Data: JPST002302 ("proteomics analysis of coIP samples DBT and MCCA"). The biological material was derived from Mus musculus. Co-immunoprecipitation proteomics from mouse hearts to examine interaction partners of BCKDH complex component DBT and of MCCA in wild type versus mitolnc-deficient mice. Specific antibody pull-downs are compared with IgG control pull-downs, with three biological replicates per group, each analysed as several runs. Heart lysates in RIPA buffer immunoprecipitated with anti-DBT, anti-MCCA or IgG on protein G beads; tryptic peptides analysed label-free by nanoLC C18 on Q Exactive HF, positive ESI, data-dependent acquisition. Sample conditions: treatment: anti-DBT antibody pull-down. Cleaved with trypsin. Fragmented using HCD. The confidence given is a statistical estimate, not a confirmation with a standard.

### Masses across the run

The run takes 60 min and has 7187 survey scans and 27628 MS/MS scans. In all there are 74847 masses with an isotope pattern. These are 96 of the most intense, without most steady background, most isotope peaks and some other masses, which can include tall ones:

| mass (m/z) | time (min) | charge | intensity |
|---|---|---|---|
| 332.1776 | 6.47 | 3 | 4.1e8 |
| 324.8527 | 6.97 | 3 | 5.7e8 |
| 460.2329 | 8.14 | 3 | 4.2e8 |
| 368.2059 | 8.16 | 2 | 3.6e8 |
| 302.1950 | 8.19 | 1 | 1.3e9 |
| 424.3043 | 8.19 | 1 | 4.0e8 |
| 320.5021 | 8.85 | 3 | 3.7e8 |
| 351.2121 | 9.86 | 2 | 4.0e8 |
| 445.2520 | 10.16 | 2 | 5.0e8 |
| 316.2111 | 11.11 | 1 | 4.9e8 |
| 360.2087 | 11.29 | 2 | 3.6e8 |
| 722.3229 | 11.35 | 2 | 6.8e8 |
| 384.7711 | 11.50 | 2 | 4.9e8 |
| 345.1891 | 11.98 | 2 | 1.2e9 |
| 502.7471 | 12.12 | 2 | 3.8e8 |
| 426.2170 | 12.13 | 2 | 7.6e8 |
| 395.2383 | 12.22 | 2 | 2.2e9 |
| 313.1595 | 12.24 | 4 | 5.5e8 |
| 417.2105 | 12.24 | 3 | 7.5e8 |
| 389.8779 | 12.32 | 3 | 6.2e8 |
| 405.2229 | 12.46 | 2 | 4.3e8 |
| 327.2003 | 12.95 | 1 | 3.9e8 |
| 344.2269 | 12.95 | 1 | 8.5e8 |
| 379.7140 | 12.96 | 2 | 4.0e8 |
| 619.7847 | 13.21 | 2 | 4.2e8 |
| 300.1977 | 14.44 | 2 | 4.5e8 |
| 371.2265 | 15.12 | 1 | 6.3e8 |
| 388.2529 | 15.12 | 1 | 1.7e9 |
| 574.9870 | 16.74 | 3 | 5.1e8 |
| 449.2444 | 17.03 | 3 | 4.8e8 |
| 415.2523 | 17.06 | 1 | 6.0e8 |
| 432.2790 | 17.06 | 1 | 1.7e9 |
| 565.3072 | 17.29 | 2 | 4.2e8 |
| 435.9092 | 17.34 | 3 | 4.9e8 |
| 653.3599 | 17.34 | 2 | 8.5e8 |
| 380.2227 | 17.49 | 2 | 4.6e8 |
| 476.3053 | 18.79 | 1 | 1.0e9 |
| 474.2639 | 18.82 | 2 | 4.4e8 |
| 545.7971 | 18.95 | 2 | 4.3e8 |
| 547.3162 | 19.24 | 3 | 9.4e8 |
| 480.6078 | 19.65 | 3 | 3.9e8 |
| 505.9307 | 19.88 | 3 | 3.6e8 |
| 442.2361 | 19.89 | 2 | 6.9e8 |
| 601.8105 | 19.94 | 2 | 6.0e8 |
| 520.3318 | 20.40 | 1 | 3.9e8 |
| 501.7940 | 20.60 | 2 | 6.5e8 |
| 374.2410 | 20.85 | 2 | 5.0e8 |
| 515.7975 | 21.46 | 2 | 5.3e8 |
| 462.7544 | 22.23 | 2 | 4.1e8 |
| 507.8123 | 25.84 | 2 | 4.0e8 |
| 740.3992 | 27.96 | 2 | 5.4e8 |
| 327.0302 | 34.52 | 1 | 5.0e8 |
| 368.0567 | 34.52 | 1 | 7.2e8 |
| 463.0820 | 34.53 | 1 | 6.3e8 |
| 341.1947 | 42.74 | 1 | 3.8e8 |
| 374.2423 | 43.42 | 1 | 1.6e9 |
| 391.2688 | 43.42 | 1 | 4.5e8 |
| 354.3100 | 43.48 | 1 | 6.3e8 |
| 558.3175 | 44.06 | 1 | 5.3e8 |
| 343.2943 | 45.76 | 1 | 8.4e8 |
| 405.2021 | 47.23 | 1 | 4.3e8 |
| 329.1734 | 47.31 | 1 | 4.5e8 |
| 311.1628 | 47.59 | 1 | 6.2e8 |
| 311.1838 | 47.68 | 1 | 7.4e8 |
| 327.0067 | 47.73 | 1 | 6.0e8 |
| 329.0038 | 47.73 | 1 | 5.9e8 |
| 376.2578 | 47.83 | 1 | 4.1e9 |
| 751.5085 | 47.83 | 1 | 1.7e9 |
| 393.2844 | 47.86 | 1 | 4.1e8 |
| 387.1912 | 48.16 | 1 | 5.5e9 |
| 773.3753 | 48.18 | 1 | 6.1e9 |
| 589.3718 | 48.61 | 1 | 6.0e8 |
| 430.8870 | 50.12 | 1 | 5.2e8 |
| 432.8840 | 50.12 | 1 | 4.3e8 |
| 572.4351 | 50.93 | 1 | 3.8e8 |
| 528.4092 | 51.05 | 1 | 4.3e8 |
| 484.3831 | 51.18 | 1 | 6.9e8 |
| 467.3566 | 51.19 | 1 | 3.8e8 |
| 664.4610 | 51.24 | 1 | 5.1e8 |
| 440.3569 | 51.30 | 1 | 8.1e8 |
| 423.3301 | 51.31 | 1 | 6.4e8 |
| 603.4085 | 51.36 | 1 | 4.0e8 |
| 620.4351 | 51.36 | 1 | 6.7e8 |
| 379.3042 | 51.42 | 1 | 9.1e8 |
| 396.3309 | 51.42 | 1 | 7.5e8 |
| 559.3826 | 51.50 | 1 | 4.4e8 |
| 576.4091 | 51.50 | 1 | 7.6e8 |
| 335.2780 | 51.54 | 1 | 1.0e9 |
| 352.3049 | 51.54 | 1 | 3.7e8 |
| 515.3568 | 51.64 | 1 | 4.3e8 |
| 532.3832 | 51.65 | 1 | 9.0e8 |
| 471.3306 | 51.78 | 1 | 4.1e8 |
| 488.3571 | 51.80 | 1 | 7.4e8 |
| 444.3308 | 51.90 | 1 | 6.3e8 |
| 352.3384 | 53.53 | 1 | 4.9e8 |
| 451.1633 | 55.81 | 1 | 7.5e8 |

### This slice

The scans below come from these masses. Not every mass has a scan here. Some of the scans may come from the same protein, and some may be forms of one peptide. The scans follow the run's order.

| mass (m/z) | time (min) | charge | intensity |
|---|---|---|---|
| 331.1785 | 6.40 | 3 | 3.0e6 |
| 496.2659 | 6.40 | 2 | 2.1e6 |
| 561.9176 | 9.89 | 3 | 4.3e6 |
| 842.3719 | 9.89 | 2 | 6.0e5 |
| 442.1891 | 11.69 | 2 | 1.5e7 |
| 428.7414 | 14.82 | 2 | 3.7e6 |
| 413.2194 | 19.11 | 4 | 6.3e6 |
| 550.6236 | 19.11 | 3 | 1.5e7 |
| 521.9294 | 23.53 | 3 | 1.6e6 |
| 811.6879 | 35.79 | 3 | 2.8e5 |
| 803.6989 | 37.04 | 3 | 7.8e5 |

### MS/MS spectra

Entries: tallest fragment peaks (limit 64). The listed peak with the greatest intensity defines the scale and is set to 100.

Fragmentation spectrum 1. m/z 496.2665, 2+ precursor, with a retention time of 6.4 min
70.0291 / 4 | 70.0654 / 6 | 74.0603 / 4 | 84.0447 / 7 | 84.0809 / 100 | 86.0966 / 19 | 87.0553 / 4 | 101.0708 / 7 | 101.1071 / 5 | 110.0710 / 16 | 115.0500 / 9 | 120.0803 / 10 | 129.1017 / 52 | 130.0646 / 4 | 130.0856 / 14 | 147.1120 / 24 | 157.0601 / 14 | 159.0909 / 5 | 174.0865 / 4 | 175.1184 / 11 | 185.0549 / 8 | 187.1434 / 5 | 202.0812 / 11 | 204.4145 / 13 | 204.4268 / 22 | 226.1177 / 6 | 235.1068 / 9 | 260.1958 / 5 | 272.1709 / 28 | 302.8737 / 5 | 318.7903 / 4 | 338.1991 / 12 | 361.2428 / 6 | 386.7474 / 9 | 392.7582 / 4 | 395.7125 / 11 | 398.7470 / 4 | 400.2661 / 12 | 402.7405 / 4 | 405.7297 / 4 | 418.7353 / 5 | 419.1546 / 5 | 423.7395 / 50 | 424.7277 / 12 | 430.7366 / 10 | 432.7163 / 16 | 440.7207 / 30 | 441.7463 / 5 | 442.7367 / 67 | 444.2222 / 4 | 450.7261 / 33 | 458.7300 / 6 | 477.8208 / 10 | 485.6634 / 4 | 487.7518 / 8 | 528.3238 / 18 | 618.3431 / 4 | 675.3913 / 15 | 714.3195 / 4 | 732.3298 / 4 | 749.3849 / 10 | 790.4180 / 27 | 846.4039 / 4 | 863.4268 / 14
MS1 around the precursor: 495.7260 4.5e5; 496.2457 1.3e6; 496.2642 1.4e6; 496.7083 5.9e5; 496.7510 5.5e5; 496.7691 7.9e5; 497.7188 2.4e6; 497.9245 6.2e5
Ion assignments:
y1: 147.1120
y2: 260.1958
y3: 361.2428
y5: 618.3431
y6: 749.3849
y7: 863.4268
b6: 732.3298
y1-H2O: 129.1017
y1-NH3: 130.0856
y7-NH3: 846.4039
b2-NH3: 226.1177
b6-H2O: 714.3195
a1: 101.1071
precursor-NH3(2+): 487.7518
imm. T: 74.0603
imm. E-H2O: 84.0447
imm. K-NH3: 84.0809
imm. L/I: 86.0966
imm. N: 87.0553
imm. Q: 101.0708
Shortlist:
  KNMEQTIK - good
From: Myosin-6 (Myh6, Q02566) (or a close relative)

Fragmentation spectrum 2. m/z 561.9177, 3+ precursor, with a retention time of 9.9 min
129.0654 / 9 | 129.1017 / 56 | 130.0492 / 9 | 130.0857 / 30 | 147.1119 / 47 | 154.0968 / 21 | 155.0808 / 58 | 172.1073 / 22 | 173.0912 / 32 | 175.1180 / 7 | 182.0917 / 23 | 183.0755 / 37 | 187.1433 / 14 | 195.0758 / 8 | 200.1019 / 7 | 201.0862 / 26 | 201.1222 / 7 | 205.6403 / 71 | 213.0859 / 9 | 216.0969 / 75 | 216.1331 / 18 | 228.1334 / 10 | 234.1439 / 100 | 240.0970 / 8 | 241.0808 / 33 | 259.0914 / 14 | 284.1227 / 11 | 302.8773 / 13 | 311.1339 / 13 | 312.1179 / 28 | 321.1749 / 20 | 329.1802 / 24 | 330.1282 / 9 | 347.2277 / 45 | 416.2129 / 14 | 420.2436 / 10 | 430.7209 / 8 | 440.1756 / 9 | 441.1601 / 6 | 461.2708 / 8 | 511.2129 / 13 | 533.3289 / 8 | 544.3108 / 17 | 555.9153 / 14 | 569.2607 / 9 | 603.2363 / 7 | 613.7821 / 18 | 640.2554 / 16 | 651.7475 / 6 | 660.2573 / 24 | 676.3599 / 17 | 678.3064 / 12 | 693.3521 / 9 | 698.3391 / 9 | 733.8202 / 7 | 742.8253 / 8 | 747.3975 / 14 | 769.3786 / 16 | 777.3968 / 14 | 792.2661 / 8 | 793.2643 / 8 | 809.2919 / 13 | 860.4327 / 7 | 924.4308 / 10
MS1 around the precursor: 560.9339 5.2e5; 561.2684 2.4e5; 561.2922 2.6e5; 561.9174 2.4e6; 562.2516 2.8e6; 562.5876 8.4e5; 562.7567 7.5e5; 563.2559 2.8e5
Ion assignments:
y1: 147.1119
y2: 234.1439
y3: 347.2277
y4: 461.2708
y6: 676.3599
y7: 747.3975
y11(2+): 613.7821
y12(2+): 678.3064
y13(2+): 742.8253
b2: 200.1019
b7: 809.2919
y1-H2O: 129.1017
y1-NH3: 130.0857
y2-H2O: 216.1331
y5-H2O: 544.3108
y10-H2O(2+): 569.2607
y13-H2O(2+): 733.8202
b2-H2O: 182.0917
b2-NH3: 183.0755
b3-H2O: 311.1339
b3-NH3: 312.1179
b4-H2O: 440.1756
b4-NH3: 441.1601
b5-H2O: 511.2129
b7-NH3: 792.2661
a2: 172.1073
precursor-H2O(3+): 555.9153
internal AE-CO: 173.0912
internal AE: 201.0862
internal LS: 201.1222
internal NT: 216.0969
internal NL: 228.1334
internal EE-H2O: 241.0808
internal EE: 259.0914
internal TNL: 329.1802
internal AEE: 330.1282
internal TNLS: 416.2129
Shortlist:
  QAEEAEEQANTNLSK with a sodium ion in place of a proton (+21.982 Da) (unlocalised) - good
From: Myosin-6 (Myh6, Q02566) (or a close relative)

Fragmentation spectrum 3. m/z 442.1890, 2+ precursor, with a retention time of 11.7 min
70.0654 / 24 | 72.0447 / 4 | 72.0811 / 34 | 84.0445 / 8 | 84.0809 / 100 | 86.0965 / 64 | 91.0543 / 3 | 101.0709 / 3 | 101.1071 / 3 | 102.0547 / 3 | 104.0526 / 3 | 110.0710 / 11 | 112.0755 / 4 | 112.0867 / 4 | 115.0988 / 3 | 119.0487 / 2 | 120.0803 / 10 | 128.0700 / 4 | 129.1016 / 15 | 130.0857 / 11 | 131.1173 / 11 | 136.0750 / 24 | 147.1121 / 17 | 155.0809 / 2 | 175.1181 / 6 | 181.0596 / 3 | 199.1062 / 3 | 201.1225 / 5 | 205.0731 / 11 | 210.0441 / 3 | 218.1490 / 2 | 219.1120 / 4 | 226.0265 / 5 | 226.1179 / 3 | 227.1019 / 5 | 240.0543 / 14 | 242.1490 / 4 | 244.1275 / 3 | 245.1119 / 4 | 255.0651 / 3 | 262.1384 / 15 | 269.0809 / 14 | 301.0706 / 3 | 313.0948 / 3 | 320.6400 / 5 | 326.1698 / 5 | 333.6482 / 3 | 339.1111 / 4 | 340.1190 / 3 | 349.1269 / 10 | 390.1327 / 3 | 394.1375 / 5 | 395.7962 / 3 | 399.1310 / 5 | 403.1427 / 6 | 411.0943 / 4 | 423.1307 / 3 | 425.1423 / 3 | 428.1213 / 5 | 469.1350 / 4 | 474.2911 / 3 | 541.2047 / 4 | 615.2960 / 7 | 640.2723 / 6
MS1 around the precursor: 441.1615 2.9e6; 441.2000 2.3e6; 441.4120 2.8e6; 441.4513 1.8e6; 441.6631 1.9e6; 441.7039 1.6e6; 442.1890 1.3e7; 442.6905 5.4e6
Ion assignments:
y1: 147.1121
y2: 262.1384
y4: 474.2911
b2: 242.1490
y1-H2O: 129.1016
y1-NH3: 130.0857
y2-H2O: 244.1275
y2-NH3: 245.1119
imm. V: 72.0811
imm. Q-NH3: 84.0445
imm. K-NH3: 84.0809
imm. L/I: 86.0965
imm. Q: 101.0709
imm. K: 101.1071
Shortlist:
  LQDLVDK + an iron(III) ion in place of three protons (+52.911 Da) (site open) - tentative
From: Myosin-6 (Myh6, Q02566) (or a close relative), if the peptide is right

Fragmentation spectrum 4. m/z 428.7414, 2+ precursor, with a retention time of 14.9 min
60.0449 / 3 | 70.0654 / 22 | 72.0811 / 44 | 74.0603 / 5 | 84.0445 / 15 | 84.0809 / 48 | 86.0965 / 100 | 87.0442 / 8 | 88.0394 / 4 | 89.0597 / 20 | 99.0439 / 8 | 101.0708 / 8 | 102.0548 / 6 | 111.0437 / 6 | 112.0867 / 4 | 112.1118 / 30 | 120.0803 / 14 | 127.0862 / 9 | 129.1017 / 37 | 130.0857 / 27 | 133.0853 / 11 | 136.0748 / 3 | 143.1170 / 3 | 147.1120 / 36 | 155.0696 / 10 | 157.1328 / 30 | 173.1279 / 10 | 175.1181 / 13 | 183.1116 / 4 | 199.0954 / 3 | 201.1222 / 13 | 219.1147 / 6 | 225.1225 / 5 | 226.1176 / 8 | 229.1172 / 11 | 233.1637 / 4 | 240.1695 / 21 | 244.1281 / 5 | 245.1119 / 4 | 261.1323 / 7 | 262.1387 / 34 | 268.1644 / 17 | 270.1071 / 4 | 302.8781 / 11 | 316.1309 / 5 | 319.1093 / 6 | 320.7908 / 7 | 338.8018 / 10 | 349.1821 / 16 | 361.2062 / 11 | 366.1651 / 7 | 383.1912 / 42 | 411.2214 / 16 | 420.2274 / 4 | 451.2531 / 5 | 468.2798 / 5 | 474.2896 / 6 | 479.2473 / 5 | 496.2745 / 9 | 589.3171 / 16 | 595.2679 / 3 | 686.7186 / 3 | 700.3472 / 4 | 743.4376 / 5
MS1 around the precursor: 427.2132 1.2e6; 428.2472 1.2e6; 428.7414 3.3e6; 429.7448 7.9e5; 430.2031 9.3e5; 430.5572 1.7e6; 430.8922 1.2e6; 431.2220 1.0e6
Ion assignments:
y1: 147.1120
y2: 262.1387
y3: 361.2062
y4: 474.2896
y5: 589.3171
b2: 268.1644
b3: 383.1912
b4: 496.2745
y1-H2O: 129.1017
y1-NH3: 130.0857
y2-H2O: 244.1281
y2-NH3: 245.1119
y6-NH3: 700.3472
b3-NH3: 366.1651
b4-NH3: 479.2473
a1: 112.1118
a2: 240.1695
a4: 468.2798
precursor-NH3(2+): 420.2274
internal DL-CO: 201.1222
internal DL: 229.1172
imm. V: 72.0811
imm. Q-NH3: 84.0445
imm. K-NH3: 84.0809
imm. L/I: 86.0965
imm. D: 88.0394
imm. Q: 101.0708
Shortlist:
  [Delta:H(2)C(2)]-LQDLVDK - good
From: Myosin-6 (Myh6, Q02566) (or a close relative)

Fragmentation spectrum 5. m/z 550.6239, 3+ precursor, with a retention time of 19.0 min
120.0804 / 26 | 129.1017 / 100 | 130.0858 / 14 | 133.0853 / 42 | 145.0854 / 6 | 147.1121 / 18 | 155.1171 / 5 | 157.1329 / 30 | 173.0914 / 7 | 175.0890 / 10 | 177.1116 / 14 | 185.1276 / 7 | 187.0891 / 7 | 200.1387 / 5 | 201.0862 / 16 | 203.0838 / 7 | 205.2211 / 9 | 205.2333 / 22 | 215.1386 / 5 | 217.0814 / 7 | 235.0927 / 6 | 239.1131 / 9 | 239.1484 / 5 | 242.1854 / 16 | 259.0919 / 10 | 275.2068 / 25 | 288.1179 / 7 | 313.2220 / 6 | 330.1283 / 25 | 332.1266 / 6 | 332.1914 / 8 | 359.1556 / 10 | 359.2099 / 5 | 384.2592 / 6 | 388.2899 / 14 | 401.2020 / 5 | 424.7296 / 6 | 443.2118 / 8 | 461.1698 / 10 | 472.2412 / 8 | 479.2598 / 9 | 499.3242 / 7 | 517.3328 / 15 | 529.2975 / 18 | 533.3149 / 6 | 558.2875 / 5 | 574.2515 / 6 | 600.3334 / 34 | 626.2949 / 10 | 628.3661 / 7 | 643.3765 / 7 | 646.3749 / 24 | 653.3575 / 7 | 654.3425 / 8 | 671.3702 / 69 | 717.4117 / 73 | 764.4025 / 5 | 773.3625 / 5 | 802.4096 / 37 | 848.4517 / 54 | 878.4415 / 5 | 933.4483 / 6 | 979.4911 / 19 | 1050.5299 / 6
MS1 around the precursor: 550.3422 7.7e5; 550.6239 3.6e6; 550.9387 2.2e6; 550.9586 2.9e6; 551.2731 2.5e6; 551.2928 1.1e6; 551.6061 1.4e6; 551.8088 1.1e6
Ion assignments:
y1: 147.1121
y2: 275.2068
y3: 388.2899
y4: 517.3328
y5: 646.3749
y6: 717.4117
y6(2+): 359.2099
y7: 848.4517
y7(2+): 424.7296
y8: 979.4911
y9: 1050.5299
b2: 200.1387
b3: 313.2220
b5: 529.2975
b6: 600.3334
b7: 671.3702
b8: 802.4096
b9: 933.4483
y1-H2O: 129.1017
y1-NH3: 130.0858
y4-H2O: 499.3242
y5-H2O: 628.3661
b7-H2O: 653.3575
b7-NH3: 654.3425
a7: 643.3765
internal AE-CO: 173.0914
internal AM-CO: 175.0890
internal AE: 201.0862
internal AM: 203.0838
internal IT: 215.1386
internal TD: 217.0814
internal LK: 242.1854
internal EE: 259.0919
internal TDA: 288.1179
internal AEE: 330.1283
internal MAE: 332.1266
internal TDAA: 359.1556
internal AITD: 401.2020
internal AEEL: 443.2118
internal MAEE: 461.1698
Shortlist:
  KAITDAAMMAEELKK - firm
From: Myosin-6 (Myh6, Q02566) (or a close relative)
Probably co-isolated: AITHLNNNFM[Oxidation]FGQK [z=3] - b2 185.1276, y3 332.1914, y4 479.2598, y5 626.2949, b7 764.4025, y6 773.3625, b8 878.4415

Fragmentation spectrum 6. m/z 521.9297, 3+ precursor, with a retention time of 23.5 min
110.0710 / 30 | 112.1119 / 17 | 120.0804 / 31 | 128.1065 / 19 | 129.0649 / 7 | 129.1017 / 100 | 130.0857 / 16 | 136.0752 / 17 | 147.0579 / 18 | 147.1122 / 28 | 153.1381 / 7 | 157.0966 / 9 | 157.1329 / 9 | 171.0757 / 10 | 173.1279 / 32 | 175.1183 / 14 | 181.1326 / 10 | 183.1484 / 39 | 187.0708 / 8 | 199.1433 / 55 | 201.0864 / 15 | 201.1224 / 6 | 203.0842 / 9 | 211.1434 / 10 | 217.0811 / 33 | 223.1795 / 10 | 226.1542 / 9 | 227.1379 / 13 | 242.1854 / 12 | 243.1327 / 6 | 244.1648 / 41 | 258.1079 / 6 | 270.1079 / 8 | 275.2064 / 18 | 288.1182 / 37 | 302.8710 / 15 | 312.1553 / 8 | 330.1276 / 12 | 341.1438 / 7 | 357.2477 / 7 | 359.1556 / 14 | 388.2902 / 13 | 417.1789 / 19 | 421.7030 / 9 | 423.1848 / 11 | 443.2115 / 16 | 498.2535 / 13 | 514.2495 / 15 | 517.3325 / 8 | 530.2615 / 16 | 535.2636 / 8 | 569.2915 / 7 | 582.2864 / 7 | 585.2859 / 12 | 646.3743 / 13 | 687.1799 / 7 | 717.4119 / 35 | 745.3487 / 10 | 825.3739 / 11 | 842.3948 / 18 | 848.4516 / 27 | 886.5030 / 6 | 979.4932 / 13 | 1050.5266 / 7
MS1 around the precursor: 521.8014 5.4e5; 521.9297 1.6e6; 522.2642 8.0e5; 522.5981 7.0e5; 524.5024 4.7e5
Against scan 5, the neutral mass is about 86.08 Da lighter. Shared peaks include that scan's y1, y2, y3, y4, y5, y6 and y7.
Ion assignments:
y1: 147.1122
y2: 275.2064
y3: 388.2902
y4: 517.3325
y5: 646.3743
y6: 717.4119
y7: 848.4516
b2: 211.1434
b5: 498.2535
b6: 569.2915
y1-H2O: 129.1017
y1-NH3: 130.0857
a2: 183.1484
internal DAA: 258.1079
internal TDA-H2O: 270.1079
internal TDA: 288.1182
internal AEE: 330.1276
internal TDAA: 359.1556
internal AEEL: 443.2115
Shortlist:
  [Delta:H(2)C(2)]-AITDAAM[Oxidation]MAEELKK - good
From: Myosin-6 (Myh6, Q02566) (or a close relative)

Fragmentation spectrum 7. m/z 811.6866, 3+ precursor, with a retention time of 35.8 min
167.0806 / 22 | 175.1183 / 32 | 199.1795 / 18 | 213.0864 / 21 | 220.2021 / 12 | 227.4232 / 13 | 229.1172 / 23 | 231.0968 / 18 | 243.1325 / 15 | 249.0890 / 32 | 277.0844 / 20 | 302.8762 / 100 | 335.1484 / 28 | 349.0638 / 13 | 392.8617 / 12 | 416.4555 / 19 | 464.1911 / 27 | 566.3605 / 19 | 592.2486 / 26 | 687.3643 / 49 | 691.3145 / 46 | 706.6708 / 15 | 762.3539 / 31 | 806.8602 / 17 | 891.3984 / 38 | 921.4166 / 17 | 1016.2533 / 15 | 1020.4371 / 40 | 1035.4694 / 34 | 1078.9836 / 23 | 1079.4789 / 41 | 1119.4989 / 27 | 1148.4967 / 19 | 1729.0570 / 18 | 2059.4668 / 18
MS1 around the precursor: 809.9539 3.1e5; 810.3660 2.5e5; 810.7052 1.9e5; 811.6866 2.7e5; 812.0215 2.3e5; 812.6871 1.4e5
Ion assignments:
y1: 175.1183
y2: 335.1484
y3: 464.1911
y4: 592.2486
y5: 691.3145
y6: 762.3539
y7: 891.3984
y8: 1020.4371
y9: 1119.4989
y13(2+): 806.8602
y15(2+): 921.4166
y17(2+): 1035.4694
y18(2+): 1078.9836
b2: 277.0844
b2-CH4SO: 213.0864
a2: 249.0890
internal DL: 229.1172
y18(2+)+i: 1079.4789
Shortlist:
  M[Oxidation]ESDLTQLQTEVEEAVQEC[Carbamidomethyl]R with a sodium ion in place of a proton (+21.982 Da); the site is not settled - good
From: Myosin-6 (Myh6, Q02566)

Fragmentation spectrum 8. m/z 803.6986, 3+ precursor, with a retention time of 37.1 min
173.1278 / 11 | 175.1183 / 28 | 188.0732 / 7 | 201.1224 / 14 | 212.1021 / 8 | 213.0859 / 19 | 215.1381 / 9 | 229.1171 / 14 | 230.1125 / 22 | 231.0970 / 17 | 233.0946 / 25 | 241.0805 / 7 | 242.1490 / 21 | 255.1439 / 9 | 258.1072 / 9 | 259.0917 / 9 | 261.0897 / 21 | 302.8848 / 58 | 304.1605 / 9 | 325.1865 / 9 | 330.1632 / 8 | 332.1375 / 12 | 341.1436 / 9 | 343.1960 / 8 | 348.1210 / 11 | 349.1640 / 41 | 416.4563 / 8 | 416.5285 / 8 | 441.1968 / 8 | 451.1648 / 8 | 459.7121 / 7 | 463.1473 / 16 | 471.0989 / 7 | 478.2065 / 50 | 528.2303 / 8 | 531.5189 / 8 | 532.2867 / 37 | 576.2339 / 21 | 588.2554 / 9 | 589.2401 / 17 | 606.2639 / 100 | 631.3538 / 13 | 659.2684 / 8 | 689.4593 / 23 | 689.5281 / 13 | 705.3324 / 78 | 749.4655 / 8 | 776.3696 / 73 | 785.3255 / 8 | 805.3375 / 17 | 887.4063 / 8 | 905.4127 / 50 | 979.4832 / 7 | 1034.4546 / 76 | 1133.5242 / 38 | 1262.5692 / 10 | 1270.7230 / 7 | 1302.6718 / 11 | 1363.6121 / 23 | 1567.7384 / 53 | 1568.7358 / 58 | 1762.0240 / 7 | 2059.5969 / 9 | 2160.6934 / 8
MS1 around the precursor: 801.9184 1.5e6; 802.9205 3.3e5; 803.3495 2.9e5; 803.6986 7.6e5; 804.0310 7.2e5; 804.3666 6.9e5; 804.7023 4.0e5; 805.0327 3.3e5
Ion assignments:
y1: 175.1183
y2: 349.1640
y3: 478.2065
y4: 606.2639
y5: 705.3324
y6: 776.3696
y7: 905.4127
y8: 1034.4546
y9: 1133.5242
y10: 1262.5692
y11: 1363.6121
b2: 261.0897
b3: 348.1210
b4: 463.1473
b5: 576.2339
b7: 805.3375
y2-NH3: 332.1375
y3-NH3(2+): 231.0970
y4-H2O: 588.2554
y4-NH3: 589.2401
y7-H2O: 887.4063
b6-H2O: 659.2684
a2: 233.0946
internal DL-CO: 201.1224
internal TQ-H2O: 212.1021
internal LT: 215.1381
internal DL: 229.1171
internal TQ: 230.1125
internal EE-H2O: 241.0805
internal QL: 242.1490
internal QE: 258.1072
internal EE: 259.0917
internal LTQ-H2O: 325.1865
internal DLT: 330.1632
internal LTQ: 343.1960
Shortlist:
  MESDLTQLQTEVEEAVQEC[Propionamide]R - good
From: Myosin-6 (Myh6, Q02566)

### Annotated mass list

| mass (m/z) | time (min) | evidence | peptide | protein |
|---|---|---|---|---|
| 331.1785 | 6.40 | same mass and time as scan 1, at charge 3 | KNMEQTIK | Myh6 (or a close relative) |
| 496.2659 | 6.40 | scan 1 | KNMEQTIK | Myh6 (or a close relative) |
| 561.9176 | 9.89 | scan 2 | QAEEAEEQANTNLSK + a sodium ion in place of a proton (+21.982 Da) (site open) | Myh6 (or a close relative) |
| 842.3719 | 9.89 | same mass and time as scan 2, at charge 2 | QAEEAEEQANTNLSK + a sodium ion in place of a proton (+21.982 Da) (site open) | Myh6 (or a close relative) |
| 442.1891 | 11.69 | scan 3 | LQDLVDK with an iron(III) ion in place of three protons (+52.911 Da); the site is not settled (uncertain) | Myh6 (or a close relative), if the peptide is right |
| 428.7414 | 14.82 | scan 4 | [Delta:H(2)C(2)]-LQDLVDK | Myh6 (or a close relative) |
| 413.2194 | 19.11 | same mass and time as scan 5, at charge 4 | KAITDAAMMAEELKK | Myh6 (or a close relative) |
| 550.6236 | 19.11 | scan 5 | KAITDAAMMAEELKK | Myh6 (or a close relative) |
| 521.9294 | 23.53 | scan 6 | [Delta:H(2)C(2)]-AITDAAM[Oxidation]MAEELKK | Myh6 (or a close relative) |
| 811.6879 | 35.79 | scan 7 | M[Oxidation]ESDLTQLQTEVEEAVQEC[Carbamidomethyl]R + a sodium ion in place of a proton (+21.982 Da) (site open) | Myh6 |
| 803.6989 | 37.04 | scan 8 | MESDLTQLQTEVEEAVQEC[Propionamide]R | Myh6 |

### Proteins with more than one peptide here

- Scans 1, 2, 4, 5, 6, 7 and 8: 6 peptides of Myosin-6 (Myh6, Q02566). These scans cover residues 1732-1751, 1759-1773, 1786-1793, 1866-1872 and 1883-1897 of its 1938 residues. 5 of the peptides could also come from a close relative. Scan 3 may belong here too.